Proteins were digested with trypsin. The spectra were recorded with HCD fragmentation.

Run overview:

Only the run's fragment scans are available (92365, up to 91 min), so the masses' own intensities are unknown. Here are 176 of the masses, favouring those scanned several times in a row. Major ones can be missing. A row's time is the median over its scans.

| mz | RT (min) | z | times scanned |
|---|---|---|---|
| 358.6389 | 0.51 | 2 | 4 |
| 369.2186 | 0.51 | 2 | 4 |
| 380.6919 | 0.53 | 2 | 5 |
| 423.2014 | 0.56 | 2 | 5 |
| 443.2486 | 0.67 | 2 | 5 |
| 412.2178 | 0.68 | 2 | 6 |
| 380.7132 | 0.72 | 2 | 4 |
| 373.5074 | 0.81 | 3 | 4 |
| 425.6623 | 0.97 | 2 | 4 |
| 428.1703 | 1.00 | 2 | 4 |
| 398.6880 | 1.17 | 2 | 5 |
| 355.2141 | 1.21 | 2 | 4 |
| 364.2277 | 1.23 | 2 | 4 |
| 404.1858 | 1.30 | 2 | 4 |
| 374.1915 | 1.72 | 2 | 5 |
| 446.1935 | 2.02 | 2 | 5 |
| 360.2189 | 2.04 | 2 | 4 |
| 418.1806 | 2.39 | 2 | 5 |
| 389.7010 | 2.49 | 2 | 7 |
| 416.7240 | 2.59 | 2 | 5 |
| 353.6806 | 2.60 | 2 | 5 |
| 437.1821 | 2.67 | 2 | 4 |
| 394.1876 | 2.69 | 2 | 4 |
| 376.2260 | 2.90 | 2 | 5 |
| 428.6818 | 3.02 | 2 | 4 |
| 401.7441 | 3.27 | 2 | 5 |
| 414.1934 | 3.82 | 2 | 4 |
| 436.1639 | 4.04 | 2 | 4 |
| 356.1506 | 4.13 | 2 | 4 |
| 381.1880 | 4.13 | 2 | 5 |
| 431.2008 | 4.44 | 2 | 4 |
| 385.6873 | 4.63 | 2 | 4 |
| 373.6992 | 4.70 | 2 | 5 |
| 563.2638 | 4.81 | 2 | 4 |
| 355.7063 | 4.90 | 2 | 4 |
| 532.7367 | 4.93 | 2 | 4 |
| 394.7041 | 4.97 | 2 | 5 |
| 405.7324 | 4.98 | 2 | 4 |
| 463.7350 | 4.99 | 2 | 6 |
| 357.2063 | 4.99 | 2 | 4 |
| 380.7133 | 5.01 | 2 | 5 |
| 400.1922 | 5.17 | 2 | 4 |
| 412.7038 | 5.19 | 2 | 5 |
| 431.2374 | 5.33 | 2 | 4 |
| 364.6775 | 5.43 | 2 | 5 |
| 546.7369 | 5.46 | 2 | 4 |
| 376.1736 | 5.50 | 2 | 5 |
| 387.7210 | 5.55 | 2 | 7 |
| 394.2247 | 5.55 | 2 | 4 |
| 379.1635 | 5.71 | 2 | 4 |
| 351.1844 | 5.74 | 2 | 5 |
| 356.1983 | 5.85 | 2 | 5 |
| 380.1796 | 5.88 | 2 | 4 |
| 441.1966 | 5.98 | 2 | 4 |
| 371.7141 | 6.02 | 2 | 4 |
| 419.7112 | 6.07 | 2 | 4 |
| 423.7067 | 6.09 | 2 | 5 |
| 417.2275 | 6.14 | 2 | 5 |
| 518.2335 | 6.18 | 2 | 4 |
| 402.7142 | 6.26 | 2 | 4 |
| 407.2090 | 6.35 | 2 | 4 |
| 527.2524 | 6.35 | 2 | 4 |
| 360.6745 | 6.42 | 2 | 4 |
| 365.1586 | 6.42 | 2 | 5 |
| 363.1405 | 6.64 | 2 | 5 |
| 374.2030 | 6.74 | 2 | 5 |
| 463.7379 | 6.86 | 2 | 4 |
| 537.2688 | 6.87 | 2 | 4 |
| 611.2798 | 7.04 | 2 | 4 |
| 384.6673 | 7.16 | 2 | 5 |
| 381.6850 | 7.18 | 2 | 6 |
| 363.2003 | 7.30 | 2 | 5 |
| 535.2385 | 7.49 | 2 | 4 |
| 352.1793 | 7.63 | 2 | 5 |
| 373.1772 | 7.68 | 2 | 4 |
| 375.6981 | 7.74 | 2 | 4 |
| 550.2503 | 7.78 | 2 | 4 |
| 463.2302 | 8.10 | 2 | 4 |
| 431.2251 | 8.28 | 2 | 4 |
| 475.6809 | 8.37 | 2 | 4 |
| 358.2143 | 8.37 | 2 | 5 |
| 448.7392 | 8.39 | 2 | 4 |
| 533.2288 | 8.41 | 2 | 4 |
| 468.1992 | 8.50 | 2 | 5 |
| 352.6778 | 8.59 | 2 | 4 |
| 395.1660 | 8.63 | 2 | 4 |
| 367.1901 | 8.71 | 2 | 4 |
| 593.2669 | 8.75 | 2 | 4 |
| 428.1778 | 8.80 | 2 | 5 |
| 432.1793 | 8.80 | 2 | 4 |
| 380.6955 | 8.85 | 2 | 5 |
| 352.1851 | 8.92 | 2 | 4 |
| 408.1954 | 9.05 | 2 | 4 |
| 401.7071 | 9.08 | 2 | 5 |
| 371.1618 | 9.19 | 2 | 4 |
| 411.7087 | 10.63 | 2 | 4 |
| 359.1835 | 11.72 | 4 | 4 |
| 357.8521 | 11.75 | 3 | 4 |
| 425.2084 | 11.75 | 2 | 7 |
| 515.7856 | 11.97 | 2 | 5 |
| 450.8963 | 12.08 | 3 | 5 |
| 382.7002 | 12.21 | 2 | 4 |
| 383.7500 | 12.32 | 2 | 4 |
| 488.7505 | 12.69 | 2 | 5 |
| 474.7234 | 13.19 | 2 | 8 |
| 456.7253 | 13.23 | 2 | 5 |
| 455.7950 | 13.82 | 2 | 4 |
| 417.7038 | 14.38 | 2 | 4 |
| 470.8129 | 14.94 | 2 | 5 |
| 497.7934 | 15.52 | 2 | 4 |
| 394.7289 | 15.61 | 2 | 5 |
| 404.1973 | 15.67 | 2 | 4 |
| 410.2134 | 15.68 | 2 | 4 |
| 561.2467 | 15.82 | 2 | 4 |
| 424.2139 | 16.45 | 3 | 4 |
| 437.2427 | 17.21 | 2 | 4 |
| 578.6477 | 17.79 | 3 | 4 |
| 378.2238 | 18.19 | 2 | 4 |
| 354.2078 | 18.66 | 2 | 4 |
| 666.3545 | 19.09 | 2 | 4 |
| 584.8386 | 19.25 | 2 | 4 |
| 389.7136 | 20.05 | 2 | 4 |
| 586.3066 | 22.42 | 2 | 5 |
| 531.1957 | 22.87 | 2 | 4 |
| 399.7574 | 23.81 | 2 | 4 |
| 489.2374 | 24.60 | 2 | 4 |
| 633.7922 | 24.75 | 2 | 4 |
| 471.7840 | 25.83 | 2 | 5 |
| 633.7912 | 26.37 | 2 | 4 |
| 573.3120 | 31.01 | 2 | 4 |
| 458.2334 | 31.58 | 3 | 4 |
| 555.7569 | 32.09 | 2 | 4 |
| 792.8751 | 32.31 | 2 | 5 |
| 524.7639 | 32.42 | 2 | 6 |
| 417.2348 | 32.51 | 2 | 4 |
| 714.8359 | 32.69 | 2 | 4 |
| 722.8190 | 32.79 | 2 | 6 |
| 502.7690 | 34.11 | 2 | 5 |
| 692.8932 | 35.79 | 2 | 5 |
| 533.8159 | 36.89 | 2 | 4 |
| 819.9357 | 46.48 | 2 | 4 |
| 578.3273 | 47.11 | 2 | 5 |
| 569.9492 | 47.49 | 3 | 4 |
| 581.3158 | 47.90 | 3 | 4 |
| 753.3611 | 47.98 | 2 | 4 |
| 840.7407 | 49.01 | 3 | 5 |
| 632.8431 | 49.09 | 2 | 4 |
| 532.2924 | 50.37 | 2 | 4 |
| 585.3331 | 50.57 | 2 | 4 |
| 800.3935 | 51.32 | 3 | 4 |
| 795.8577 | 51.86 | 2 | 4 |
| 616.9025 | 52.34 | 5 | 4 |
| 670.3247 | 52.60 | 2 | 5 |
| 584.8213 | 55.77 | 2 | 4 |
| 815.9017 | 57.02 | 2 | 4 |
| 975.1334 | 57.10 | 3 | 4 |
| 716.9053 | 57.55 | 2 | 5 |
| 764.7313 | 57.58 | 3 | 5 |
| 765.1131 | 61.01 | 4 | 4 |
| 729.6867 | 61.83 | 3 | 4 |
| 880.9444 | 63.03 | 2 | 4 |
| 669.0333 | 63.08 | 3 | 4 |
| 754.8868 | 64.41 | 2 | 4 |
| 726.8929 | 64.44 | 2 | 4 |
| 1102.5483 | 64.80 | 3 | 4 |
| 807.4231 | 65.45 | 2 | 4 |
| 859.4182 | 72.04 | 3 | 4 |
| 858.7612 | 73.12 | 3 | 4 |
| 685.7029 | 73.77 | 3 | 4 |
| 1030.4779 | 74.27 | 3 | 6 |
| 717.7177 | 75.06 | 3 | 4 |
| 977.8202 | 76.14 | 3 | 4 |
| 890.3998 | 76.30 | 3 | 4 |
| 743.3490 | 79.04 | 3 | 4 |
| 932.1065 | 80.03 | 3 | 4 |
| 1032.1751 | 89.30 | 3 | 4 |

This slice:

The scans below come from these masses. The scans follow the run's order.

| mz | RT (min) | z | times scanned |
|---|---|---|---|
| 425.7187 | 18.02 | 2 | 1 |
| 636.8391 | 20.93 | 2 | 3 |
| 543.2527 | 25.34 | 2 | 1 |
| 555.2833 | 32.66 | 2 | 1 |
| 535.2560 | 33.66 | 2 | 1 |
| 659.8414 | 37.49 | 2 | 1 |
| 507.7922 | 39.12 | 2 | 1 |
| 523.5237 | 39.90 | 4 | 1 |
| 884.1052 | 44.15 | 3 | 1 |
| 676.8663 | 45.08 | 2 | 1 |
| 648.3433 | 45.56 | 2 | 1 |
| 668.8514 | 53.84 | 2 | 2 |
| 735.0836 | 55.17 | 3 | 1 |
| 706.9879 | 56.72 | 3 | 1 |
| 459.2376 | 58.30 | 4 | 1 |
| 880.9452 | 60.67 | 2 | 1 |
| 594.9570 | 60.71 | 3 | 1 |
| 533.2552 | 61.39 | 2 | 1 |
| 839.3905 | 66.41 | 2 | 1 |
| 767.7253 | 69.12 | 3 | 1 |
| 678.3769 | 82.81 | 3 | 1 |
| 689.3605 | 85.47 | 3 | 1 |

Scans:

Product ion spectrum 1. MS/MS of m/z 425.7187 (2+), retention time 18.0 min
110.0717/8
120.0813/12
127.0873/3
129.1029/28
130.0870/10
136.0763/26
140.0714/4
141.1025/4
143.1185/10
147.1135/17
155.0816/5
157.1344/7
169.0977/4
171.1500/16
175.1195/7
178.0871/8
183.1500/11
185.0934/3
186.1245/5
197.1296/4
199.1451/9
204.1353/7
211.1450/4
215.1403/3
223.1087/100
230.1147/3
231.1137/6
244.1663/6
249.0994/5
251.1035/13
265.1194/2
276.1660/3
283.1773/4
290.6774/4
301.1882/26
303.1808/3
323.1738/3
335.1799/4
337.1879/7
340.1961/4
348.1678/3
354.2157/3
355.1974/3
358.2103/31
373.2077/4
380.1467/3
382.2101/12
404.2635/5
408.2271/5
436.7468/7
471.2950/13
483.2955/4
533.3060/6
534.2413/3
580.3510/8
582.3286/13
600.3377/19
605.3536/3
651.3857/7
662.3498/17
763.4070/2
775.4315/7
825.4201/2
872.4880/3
Candidate: SYELGPGK (prob. 0.99)
Marked peaks: y1 147.1135; y2 204.1353; y3 301.1882; y4 358.2103; y5 471.2950; y6 600.3377; y7 763.4070; b2 251.1035; b3 380.1467; y1-H2O 129.1029; y1-NH3 130.0870; y2-H2O 186.1245; y3-H2O 283.1773; y6-H2O 582.3286; a2 223.1087; internal GP-CO 127.0873; internal GP 155.0816; imm Y 136.0763

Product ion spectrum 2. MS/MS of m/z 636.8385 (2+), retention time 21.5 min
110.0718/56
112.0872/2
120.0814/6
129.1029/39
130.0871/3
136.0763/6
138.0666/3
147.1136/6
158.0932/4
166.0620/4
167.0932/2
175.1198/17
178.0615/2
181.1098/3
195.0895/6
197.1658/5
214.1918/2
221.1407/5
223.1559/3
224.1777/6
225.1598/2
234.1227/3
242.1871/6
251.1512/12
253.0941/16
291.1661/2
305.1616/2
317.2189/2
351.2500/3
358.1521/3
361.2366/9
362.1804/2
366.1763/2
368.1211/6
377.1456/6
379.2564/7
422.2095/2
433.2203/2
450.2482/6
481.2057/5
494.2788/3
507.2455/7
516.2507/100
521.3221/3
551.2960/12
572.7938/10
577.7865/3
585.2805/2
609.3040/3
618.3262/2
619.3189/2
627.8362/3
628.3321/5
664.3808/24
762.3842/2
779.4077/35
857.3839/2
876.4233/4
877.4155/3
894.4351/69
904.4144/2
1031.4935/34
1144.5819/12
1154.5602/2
Candidate: KLHDDLTAGFR (prob. 0.99)
Marked peaks: y1 175.1198; y4 450.2482; y5 551.2960; y6 664.3808; y7 779.4077; y8 894.4351; y9 1031.4935; y9 2+ 516.2507; y10 1144.5819; y10 2+ 572.7938; b2 242.1871; b4 494.2788; b5 609.3040; y1-NH3 158.0932; y2-NH3 305.1616; y3-NH3 362.1804; y4-NH3 433.2203; y7-NH3 762.3842; y8-H2O 876.4233; y8-NH3 877.4155; y9-H2O 2+ 507.2455; b2-H2O 224.1777; b2-NH3 225.1598; b3-H2O 361.2366; a2 214.1918; a3 351.2500; precursor-H2O 2+ 627.8362; precursor-NH3 2+ 628.3321; internal LH-CO 223.1559; internal LH 251.1512; internal HD 253.0941; internal LHD 366.1763; internal HDD 368.1211; internal LHDD 481.2057; imm H 110.0718; imm R-NH3 112.0872; imm F 120.0814

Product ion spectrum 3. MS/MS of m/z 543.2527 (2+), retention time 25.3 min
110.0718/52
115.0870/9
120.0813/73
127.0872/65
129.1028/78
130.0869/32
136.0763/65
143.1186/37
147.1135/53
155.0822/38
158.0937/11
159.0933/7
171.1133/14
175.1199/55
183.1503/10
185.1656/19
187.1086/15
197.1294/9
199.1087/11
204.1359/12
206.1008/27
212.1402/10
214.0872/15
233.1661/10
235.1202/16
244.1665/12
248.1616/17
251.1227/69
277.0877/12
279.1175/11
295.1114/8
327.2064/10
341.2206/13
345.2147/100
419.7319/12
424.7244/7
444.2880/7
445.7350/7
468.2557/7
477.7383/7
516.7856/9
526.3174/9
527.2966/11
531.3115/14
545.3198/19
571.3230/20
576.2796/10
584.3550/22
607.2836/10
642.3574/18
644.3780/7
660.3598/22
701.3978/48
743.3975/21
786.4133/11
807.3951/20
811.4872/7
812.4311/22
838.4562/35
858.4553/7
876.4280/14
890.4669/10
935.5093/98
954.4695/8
Candidate: MFM[Oxidation]ESVPTK (prob. 0.99)
Marked peaks: y1 147.1135; y2 248.1616; y3 345.2147; y4 444.2880; y5 531.3115; y6 660.3598; y7 807.3951; y8 954.4695; y8 2+ 477.7383; b2 279.1175; y1-H2O 129.1028; y1-NH3 130.0869; y3-H2O 327.2064; y7-CH4SO 743.3975; y8-CH4SO 890.4669; y8-CH4SO 2+ 445.7350; a2 251.1227; imm F 120.0813

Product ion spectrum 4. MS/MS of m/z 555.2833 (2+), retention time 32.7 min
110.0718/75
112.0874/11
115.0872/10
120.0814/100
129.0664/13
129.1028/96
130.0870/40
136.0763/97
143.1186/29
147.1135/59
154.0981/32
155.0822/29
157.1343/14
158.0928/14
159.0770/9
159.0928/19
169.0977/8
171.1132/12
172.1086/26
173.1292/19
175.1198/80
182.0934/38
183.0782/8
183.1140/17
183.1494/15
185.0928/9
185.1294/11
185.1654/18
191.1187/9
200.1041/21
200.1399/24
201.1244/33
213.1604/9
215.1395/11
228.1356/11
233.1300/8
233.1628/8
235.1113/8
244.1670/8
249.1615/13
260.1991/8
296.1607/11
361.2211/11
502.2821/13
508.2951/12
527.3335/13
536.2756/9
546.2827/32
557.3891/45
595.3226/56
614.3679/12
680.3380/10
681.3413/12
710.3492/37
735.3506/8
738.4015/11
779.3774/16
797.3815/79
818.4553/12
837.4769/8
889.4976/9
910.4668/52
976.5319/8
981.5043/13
Candidate: QALSDSFSVR (prob. 0.99)
Marked peaks: y1 175.1198; y3 361.2211; y4 508.2951; y5 595.3226; y6 710.3492; y7 797.3815; y8 910.4668; y9 981.5043; b2 200.1041; y1-NH3 158.0928; y7-H2O 779.3774; b2-H2O 182.0934; b2-NH3 183.0782; b3-NH3 296.1607; a2 172.1086; precursor-H2O 2+ 546.2827; imm R-NH3 112.0874; imm F 120.0814

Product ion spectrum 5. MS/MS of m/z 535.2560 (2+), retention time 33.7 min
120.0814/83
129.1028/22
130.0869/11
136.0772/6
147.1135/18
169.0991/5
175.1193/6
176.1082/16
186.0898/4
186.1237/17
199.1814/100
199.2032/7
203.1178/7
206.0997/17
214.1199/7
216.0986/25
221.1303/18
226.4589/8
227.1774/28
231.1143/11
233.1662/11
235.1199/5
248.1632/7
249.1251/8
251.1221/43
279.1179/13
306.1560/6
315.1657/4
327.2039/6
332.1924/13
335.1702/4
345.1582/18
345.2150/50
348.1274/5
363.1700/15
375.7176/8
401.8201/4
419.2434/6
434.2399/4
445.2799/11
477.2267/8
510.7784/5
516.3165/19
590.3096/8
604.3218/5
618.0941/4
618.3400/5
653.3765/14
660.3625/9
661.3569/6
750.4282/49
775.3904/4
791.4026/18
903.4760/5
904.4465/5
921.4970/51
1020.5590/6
Against scan 3, the neutral mass is about 15.99 Da lighter. The peaks in common include that scan's b2, y1, y2, y3 and y6. Shifted by that mass: that scan's y7 to 791.4026.
Candidate: MFMESVPTK (prob. 0.98)
Marked peaks: y1 147.1135; y2 248.1632; y3 345.2150; y6 660.3625; y7 791.4026; b2 279.1179; y1-H2O 129.1028; y1-NH3 130.0869; y3-H2O 327.2039; a2 251.1221; internal MES 348.1274; imm F 120.0814

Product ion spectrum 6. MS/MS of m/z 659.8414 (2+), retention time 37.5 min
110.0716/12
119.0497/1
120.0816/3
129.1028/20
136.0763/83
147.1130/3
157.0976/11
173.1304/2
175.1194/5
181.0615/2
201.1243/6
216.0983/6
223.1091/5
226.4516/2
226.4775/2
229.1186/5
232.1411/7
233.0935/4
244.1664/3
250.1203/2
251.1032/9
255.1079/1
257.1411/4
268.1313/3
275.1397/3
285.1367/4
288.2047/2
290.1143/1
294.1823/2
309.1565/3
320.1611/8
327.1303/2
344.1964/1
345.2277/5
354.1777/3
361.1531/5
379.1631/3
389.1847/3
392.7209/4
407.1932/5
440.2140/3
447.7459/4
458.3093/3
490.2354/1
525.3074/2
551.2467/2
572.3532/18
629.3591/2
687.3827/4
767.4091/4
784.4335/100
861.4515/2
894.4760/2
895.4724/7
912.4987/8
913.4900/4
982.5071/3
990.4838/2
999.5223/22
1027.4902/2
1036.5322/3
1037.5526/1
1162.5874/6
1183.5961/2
Candidate: GVYSQPDNLLGR (prob. 0.99)
Marked peaks: y1 175.1194; y2 232.1411; y3 345.2277; y4 458.3093; y5 572.3532; y6 687.3827; y6 2+ 344.1964; y7 784.4335; y7 2+ 392.7209; y8 912.4987; y9 999.5223; y10 1162.5874; b2 157.0976; b3 320.1611; b4 407.1932; y7-NH3 767.4091; y8-H2O 894.4760; y8-NH3 895.4724; y8-H2O 2+ 447.7459; y9-NH3 982.5071; b4-H2O 389.1847; a2 129.1028; internal SQ 216.0983; internal YS-CO 223.1091; internal YS-H2O 233.0935; internal YS 251.1032; internal PDN 327.1303; internal YSQ-H2O 361.1531; internal YSQ 379.1631; internal PDNL 440.2140; imm Y 136.0763

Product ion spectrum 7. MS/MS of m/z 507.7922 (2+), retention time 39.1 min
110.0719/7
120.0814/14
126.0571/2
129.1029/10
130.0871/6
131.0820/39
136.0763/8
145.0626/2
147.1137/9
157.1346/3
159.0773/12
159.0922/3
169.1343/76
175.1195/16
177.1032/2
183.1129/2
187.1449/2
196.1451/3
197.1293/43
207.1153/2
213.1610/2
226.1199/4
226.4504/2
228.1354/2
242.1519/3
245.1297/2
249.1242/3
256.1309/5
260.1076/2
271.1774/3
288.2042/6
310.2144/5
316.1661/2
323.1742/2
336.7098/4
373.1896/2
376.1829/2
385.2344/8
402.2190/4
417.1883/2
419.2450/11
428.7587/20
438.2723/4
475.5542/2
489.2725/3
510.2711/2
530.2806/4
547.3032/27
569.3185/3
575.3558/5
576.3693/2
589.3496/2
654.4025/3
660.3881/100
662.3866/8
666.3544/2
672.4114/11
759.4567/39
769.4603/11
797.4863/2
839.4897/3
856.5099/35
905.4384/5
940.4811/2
Candidate: SAPVLQMIR (prob. 0.99)
Marked peaks: y1 175.1195; y2 288.2042; y3 419.2450; y4 547.3032; y5 660.3881; y6 759.4567; y7 856.5099; y7 2+ 428.7587; b2 159.0773; b3 256.1309; y2-NH3 271.1774; y3-NH3 402.2190; y4-NH3 530.2806; y7-NH3 839.4897; a2 131.0820; a3 228.1354; internal PV-CO 169.1343; internal PV 197.1293; internal VL 213.1610; internal LQ 242.1519; internal QM 260.1076; internal PVL 310.2144; internal LQM 373.1896; internal PVLQ 438.2723

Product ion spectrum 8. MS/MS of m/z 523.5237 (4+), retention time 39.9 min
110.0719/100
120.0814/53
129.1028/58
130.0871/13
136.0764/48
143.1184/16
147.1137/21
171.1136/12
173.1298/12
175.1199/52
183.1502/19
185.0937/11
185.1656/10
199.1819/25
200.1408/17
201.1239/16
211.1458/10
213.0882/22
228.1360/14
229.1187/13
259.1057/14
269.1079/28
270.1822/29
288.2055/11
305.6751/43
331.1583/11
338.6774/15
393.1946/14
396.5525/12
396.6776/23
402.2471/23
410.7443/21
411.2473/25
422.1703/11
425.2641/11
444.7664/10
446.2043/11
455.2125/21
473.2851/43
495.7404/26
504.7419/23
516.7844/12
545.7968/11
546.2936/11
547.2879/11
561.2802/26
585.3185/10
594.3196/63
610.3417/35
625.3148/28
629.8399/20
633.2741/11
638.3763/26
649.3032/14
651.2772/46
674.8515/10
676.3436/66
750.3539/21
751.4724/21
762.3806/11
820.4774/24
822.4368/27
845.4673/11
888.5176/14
Candidate: SGNYINLAAPSDHINVHLR (prob. 0.99)
Marked peaks: y1 175.1199; y2 288.2055; y3 425.2641; y5 638.3763; y6 751.4724; y7 888.5176; y7 2+ 444.7664; y9 2+ 545.7968; y10 2+ 594.3196; y10 3+ 396.5525; y11 2+ 629.8399; b3 259.1057; b4 422.1703; b6 649.3032; b7 762.3806; y10-H2O 2+ 585.3185; imm H 110.0719; imm Y 136.0764; y9 2+ isotope 546.2936

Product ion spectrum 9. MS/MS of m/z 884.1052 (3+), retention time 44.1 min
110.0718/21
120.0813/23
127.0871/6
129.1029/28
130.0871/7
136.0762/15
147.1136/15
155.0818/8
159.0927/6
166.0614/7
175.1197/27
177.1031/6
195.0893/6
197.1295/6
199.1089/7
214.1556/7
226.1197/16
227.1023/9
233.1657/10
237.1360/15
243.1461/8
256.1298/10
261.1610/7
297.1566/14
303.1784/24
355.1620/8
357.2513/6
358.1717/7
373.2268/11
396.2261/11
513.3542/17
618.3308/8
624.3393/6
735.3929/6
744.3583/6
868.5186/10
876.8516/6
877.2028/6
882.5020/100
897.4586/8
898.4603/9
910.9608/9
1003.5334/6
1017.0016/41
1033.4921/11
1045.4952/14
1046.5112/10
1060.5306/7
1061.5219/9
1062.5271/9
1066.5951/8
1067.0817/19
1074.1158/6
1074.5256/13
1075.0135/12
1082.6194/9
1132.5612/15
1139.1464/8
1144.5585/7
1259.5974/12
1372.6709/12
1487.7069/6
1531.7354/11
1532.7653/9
Candidate: LFNKDPDASIQFVENRPFNDQR (prob. 0.90)
Marked peaks: y1 175.1197; y2 303.1784; y8 1046.5112; y15 2+ 910.9608; y17 2+ 1017.0016; y18 2+ 1074.5256; b2 261.1610; b5 618.3308; y12-H2O 1531.7354; a2 233.1657; internal NKD 358.1717; imm F 120.0813

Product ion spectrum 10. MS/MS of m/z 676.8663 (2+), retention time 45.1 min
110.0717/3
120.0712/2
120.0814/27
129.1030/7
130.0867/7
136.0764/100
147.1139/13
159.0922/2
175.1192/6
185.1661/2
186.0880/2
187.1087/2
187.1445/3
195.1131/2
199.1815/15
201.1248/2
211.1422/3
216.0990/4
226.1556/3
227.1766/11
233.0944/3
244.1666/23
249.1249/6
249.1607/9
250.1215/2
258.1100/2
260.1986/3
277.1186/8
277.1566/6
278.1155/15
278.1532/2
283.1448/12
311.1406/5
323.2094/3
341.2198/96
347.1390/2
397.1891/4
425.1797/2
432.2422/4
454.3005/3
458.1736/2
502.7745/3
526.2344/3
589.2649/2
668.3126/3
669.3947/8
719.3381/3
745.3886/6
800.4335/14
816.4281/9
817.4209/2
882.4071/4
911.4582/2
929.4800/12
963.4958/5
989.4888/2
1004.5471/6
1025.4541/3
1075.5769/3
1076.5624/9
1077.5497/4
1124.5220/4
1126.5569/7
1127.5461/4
Candidate: LLYFAGQQGLDK (prob. 0.99)
Marked peaks: y1 147.1139; y7 745.3886; y8 816.4281; y9 963.4958; y10 1126.5569; b2 227.1766; y1-H2O 129.1030; y1-NH3 130.0867; a2 199.1815; imm F 120.0814; imm Y 136.0764
Probably co-isolated: GGYFEMTNIPPK, charge 2, m/z 677.33; its peaks: y2 244.1666; b3 278.1155; y3 341.2198; y6 669.3947; y7 800.4335; y8 929.4800

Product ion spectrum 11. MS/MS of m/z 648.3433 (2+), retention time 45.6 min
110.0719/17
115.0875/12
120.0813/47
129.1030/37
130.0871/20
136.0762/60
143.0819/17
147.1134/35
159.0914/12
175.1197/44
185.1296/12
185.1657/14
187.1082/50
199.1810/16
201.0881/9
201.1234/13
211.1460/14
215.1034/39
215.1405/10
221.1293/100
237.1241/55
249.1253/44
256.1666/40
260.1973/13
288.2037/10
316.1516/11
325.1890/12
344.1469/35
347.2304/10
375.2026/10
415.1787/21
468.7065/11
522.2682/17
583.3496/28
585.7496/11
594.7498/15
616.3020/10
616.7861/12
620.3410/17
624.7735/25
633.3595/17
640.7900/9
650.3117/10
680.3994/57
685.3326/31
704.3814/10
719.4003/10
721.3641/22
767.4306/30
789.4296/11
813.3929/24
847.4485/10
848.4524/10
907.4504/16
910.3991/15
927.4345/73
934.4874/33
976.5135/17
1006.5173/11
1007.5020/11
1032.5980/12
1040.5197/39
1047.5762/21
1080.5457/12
Candidate: unassigned

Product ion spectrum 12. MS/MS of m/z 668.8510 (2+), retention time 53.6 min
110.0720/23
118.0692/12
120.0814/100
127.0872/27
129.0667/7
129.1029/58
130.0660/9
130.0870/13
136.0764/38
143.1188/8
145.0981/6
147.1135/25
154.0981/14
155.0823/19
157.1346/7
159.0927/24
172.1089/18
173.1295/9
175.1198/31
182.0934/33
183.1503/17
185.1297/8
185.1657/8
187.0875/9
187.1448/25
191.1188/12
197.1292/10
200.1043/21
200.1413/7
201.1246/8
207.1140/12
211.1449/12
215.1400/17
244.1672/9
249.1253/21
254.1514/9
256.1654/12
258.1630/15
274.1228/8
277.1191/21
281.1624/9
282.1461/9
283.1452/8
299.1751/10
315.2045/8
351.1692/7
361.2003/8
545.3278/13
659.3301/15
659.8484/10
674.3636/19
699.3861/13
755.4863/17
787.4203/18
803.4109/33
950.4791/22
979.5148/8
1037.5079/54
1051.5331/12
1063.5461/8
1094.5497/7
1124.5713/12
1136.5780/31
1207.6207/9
Candidate: VWDALNQLYSK (prob. 0.30); alternatively something unlisted (prob. 0.70)
Marked peaks: y1 147.1135; y9 1051.5331; y1-H2O 129.1029; y1-NH3 130.0870; a2 258.1630; precursor-H2O 2+ 659.8484; imm Y 136.0764; imm W 159.0927

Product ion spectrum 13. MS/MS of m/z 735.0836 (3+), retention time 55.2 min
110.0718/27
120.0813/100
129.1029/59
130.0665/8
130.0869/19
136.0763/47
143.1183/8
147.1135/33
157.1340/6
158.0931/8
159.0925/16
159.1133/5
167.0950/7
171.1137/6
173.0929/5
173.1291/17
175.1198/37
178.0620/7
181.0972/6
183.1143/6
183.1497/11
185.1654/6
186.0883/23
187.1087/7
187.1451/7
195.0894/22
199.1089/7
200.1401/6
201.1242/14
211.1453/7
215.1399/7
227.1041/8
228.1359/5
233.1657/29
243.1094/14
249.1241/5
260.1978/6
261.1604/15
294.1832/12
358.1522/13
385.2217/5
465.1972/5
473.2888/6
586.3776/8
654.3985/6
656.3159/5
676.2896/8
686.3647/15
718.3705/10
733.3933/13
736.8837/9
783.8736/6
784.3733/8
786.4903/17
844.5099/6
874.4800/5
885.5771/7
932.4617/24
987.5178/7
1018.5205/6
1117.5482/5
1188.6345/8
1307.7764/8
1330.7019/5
Candidate: LFAANHNKPPDIVSILIANR (prob. 0.90)
Marked peaks: y1 175.1198; y4 473.2888; y5 586.3776; y7 786.4903; y8 885.5771; y12 1307.7764; y12 2+ 654.3985; b2 261.1604; y1-NH3 158.0931; b4-H2O 385.2217; a2 233.1657; imm H 110.0718; imm F 120.0813

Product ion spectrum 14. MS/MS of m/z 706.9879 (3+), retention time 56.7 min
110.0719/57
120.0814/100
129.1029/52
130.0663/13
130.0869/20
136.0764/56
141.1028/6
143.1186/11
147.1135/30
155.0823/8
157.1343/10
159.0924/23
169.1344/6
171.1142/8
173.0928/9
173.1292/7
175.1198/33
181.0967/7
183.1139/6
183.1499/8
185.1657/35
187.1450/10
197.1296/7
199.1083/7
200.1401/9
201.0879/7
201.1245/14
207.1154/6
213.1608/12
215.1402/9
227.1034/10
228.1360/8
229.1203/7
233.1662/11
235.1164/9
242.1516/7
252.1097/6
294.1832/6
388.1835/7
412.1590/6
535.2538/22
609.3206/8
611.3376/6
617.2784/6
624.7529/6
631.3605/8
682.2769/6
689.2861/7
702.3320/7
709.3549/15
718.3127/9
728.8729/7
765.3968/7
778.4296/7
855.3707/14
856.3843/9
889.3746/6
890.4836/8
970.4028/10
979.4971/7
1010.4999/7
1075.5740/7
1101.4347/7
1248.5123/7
Candidate: VIQWN[Deamidated]LDFMDHNEQGDR with an M+1 precursor (prob. 0.50); alternatively VIQWNLDFMDHNEQGDR with an M+2 precursor (prob. 0.35)
A deamidated peptide is hard to tell from a heavier isotope of the unmodified one.
Marked peaks (top candidate): y1 175.1198; y6 718.3127; y7 855.3707; y8 970.4028; y9 1101.4347; y10 1248.5123; y10 2+ 624.7529; y11 2+ 682.2769; y14 2+ 889.3746; b2 213.1608; a2 185.1657; imm H 110.0719; imm F 120.0814; imm W 159.0924

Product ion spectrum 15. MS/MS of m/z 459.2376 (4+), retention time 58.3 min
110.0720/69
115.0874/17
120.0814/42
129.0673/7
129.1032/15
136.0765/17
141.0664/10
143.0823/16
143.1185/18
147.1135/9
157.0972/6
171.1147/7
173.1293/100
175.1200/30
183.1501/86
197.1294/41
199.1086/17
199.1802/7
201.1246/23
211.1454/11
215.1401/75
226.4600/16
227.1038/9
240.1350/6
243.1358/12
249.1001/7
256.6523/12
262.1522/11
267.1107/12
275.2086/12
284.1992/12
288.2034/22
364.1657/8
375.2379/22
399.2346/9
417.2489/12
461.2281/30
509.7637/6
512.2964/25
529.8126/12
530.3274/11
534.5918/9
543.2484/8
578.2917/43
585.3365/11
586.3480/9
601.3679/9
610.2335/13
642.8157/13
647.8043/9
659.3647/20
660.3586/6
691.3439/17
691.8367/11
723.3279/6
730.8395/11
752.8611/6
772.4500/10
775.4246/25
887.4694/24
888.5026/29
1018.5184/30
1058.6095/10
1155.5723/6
Candidate: ELPIPEHMDIFHLSR (prob. 0.99)
Marked peaks: y1 175.1200; y2 262.1522; y3 375.2379; y4 512.2964; y4 2+ 256.6523; y5 659.3647; y6 772.4500; y7 887.4694; y8 1018.5184; y8 2+ 509.7637; y9 1155.5723; y9 2+ 578.2917; y10 2+ 642.8157; y11 2+ 691.3439; y11 3+ 461.2281; b2 243.1358; a2 215.1401; internal LS-CO 173.1293; internal LP-CO 183.1501; internal PE-CO 199.1086; internal LS 201.1246; internal LP 211.1454; internal PE 227.1038; internal EH-H2O 249.1001; internal EH 267.1107; internal PEH 364.1657; internal PEHMD 610.2335; imm H 110.0720; imm F 120.0814

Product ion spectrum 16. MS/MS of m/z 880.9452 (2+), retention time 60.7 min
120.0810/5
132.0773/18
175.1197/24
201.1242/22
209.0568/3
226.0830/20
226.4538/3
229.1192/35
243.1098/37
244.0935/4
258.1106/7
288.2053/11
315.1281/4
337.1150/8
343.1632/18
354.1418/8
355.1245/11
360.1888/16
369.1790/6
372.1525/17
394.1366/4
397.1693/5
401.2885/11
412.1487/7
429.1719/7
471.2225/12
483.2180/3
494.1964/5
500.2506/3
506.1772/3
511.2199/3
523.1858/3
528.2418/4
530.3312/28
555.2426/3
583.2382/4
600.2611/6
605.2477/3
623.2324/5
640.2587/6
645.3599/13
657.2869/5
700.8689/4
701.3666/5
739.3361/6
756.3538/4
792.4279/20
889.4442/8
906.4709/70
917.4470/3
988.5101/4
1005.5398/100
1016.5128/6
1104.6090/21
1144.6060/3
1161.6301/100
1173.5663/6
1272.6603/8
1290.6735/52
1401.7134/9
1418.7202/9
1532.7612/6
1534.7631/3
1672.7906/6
Candidate: VENQEGVVNFDEILR (prob. 0.99)
Marked peaks: y1 175.1197; y2 288.2053; y3 401.2885; y4 530.3312; y5 645.3599; y6 792.4279; y7 906.4709; y8 1005.5398; y9 1104.6090; y10 1161.6301; y11 1290.6735; y12 1418.7202; b2 229.1192; b3 343.1632; b4 471.2225; b5 600.2611; b6 657.2869; b7 756.3538; y7-NH3 889.4442; y8-NH3 988.5101; y10-NH3 1144.6060; y11-H2O 1272.6603; y12-NH3 1401.7134; y12-H2O 2+ 700.8689; b5-NH3 583.2382; b6-NH3 640.2587; a2 201.1242; internal EN-H2O 226.0830; internal NQ 243.1098; internal EN 244.0935; internal QE 258.1106; internal ENQ-H2O 354.1418; internal ENQ 372.1525; internal NQEG 429.1719; imm F 120.0810; y12-H2O 2+ isotope 701.3666

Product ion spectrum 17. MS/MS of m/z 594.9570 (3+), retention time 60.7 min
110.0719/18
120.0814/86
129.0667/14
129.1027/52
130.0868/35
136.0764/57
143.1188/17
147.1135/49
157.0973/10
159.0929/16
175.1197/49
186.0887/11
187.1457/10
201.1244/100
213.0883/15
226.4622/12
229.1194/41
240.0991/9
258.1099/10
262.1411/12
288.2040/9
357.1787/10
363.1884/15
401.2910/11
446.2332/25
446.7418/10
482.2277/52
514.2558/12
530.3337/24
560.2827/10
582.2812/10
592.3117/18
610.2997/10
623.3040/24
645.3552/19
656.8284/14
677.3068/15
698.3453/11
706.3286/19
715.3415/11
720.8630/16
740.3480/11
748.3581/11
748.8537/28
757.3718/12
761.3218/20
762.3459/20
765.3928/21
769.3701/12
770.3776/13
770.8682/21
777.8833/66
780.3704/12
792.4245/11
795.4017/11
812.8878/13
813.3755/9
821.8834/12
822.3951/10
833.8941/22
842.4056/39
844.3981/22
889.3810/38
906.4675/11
Candidate: no peptide assigned

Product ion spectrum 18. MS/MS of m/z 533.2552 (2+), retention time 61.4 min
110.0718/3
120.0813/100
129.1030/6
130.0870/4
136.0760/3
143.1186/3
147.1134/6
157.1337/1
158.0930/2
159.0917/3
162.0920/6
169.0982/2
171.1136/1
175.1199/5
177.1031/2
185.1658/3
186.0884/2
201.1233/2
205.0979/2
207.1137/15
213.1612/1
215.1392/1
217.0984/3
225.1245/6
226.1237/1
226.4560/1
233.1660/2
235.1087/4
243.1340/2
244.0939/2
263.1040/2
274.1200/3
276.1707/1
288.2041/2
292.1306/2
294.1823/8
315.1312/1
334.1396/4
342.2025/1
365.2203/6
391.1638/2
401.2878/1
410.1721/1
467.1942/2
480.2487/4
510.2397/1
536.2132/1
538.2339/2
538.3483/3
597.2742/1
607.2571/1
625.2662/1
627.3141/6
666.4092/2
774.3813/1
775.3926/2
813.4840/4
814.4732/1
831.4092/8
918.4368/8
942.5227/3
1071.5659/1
Candidate: FSGFFDAFK (prob. 0.99)
Marked peaks: y1 147.1134; y2 294.1823; y3 365.2203; y4 480.2487; y5 627.3141; y6 774.3813; y7 831.4092; y8 918.4368; b2 235.1087; b3 292.1306; y1-H2O 129.1030; y1-NH3 130.0870; y2-H2O 276.1707; b2-H2O 217.0984; b3-H2O 274.1200; a2 207.1137; internal GF-CO 177.1031; internal GF 205.0979; internal FD 263.1040; internal FDA 334.1396; internal FFD 410.1721; internal GFFD 467.1942; imm F 120.0813

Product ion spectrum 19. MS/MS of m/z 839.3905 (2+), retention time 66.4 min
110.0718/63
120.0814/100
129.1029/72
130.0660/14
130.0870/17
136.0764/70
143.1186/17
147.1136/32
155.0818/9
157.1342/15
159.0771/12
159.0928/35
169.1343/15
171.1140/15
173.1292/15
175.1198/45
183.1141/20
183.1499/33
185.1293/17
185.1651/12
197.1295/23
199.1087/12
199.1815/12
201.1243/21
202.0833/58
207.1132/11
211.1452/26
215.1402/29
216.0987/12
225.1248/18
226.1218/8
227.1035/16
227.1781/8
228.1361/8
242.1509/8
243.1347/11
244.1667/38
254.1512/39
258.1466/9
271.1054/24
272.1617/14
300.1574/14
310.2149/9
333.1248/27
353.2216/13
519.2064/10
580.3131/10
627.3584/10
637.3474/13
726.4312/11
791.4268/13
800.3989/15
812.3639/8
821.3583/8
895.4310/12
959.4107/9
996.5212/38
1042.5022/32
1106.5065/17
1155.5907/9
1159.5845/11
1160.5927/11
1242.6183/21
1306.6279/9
Candidate: SNMWYPVYGPLVHD (prob. 0.99)
Marked peaks: y2 271.1054; y5 580.3131; y7 800.3989; y9 996.5212; y10 1159.5845; b2 202.0833; b3 333.1248; b4 519.2064; internal PLV 310.2149; internal PVYGPL 627.3584; imm H 110.0718; imm Y 136.0764; imm W 159.0928; y10 isotope 1160.5927
Probably co-isolated: ISAVSIFFETM[Oxidation]PYR, charge 2, m/z 838.92; its peaks: y1 175.1198; b2 201.1243; b3 272.1617; y6 812.3639; y8 1106.5065; b11 1242.6183; y10 1306.6279

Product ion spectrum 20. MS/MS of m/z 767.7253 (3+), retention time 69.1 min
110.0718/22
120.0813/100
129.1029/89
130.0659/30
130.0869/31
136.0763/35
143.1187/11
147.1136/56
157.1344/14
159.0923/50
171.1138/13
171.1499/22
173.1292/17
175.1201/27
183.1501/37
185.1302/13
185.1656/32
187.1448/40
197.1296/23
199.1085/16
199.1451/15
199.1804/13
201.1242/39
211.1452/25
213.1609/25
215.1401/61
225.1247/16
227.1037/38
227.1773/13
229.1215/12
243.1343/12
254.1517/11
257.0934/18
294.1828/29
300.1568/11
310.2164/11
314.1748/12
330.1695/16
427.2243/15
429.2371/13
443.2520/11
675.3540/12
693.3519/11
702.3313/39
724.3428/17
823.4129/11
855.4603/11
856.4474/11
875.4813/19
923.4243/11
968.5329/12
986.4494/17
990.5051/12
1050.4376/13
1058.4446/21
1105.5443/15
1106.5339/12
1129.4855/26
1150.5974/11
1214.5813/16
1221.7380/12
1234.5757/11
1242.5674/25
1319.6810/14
Candidate: ITLDVPSELVALSNM[Oxidation]PAEEEK (prob. 0.65); alternatively ITLDVPSELVALSNM[Oxidation]PAED[Methyl]EK (prob. 0.10); alternatively ITLDVPSELVALSNM[Oxidation]PAE[Methyl]DEK (prob. 0.05); alternatively ITLDVPSELVALSNM[Oxidation]PAEDE[Methyl]K (prob. 0.05); alternatively something unlisted (prob. 0.15)
Marked peaks (top candidate): y1 147.1136; y6 702.3313; y9 1050.4376; y11 1234.5757; b2 215.1401; b4 443.2520; b8 855.4603; b9 968.5329; y1-H2O 129.1029; y1-NH3 130.0869; y2-NH3 2+ 130.0659; y9-CH4SO 986.4494; b2-H2O 197.1296; b3-H2O 310.2164; a2 187.1448; internal TLD 330.1695; internal TLDV 429.2371

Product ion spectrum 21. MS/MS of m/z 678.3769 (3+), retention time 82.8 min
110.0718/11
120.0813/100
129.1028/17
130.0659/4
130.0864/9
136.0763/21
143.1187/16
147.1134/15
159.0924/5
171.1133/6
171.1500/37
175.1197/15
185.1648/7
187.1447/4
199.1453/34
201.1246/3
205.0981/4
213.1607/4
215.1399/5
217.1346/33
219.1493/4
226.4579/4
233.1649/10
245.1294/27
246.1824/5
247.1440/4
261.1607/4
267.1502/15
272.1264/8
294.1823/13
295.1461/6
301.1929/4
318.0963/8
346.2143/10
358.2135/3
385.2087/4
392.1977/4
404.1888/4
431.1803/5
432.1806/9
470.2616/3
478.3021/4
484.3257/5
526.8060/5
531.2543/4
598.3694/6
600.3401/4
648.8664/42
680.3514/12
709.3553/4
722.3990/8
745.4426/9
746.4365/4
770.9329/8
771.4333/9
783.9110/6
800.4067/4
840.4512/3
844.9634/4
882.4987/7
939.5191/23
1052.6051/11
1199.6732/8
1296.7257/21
Candidate: VVFFPFPFLGHFNPVLR (prob. 0.99)
Marked peaks: y1 175.1197; y4 484.3257; y5 598.3694; y6 745.4426; y7 882.4987; y8 939.5191; y8 2+ 470.2616; y9 1052.6051; y9 2+ 526.8060; y10 1199.6732; y10 2+ 600.3401; y11 1296.7257; y11 2+ 648.8664; y12 2+ 722.3990; y13 2+ 770.9329; b2 199.1453; b3 346.2143; a2 171.1500; internal LG-CO 143.1187; internal LG 171.1133; internal VL-CO 185.1648; internal VL 213.1607; internal FP-CO 217.1346; internal VF-CO 219.1493; internal FL-CO 233.1649; internal FP 245.1294; internal VF 247.1440; internal FL 261.1607; internal FF-CO 267.1502; internal FF 295.1461; internal PFL 358.2135; internal FFP 392.1977; imm H 110.0718; imm F 120.0813; y13 2+ isotope 771.4333

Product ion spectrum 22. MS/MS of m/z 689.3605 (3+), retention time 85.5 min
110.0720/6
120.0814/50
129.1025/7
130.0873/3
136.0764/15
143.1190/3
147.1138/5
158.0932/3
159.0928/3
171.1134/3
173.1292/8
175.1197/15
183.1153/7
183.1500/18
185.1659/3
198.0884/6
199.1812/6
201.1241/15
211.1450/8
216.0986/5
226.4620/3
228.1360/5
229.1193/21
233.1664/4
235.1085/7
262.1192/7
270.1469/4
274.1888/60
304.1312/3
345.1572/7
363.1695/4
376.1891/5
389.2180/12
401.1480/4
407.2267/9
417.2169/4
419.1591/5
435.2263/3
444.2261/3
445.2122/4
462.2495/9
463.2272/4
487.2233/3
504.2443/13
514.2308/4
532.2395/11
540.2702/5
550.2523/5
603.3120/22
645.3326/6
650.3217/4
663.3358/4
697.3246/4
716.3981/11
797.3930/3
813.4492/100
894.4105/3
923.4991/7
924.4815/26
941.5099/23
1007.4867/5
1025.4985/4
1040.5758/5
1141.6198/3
Candidate: IDFSSIFNTVQPIVDDVR with an M+1 precursor (prob. 0.99)
Marked peaks: y1 175.1197; y2 274.1888; y3 389.2180; y4 504.2443; y5 603.3120; y6 716.3981; y7 813.4492; y7 2+ 407.2267; y8 941.5099; y9 1040.5758; y10 1141.6198; b2 229.1193; b3 376.1891; b5 550.2523; b6 663.3358; b9 1025.4985; y1-NH3 158.0932; y8-H2O 923.4991; y8-NH3 924.4815; y8-H2O 2+ 462.2495; b4-H2O 445.2122; b5-H2O 532.2395; b6-H2O 645.3326; b9-H2O 1007.4867; a2 201.1241; internal PI-CO 183.1500; internal NT-H2O 198.0884; internal PI 211.1450; internal NT 216.0986; internal VQ 228.1360; internal FS 235.1085; internal FN 262.1192; internal FNT-H2O 345.1572; internal FNT 363.1695; internal FSSI 435.2263; internal PIVDD 540.2702; imm F 120.0814

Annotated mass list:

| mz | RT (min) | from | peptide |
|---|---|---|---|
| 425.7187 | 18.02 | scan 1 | SYELGPGK |
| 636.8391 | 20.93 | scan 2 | KLHDDLTAGFR |
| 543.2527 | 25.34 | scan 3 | MFM[Oxidation]ESVPTK |
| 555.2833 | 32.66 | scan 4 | QALSDSFSVR |
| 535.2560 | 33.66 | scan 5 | MFMESVPTK |
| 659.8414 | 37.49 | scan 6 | GVYSQPDNLLGR |
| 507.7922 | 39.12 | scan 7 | SAPVLQMIR |
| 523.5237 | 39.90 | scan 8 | SGNYINLAAPSDHINVHLR |
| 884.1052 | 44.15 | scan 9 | LFNKDPDASIQFVENRPFNDQR |
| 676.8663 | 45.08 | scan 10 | LLYFAGQQGLDK |
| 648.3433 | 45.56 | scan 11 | unlabelled |
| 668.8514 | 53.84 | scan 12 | VWDALNQLYSK (only a guess) |
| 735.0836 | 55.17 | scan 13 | LFAANHNKPPDIVSILIANR |
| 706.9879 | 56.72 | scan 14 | VIQWN[Deamidated]LDFMDHNEQGDR with an M+1 precursor (uncertain) |
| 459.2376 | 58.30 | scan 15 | ELPIPEHMDIFHLSR |
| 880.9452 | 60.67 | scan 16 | VENQEGVVNFDEILR |
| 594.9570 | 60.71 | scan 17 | unlabelled |
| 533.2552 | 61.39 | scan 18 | FSGFFDAFK |
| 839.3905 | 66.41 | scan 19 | SNMWYPVYGPLVHD |
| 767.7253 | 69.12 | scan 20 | ITLDVPSELVALSNM[Oxidation]PAEEEK (uncertain) |
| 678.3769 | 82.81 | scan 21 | VVFFPFPFLGHFNPVLR |
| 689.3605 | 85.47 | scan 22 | IDFSSIFNTVQPIVDDVR with an M+1 precursor |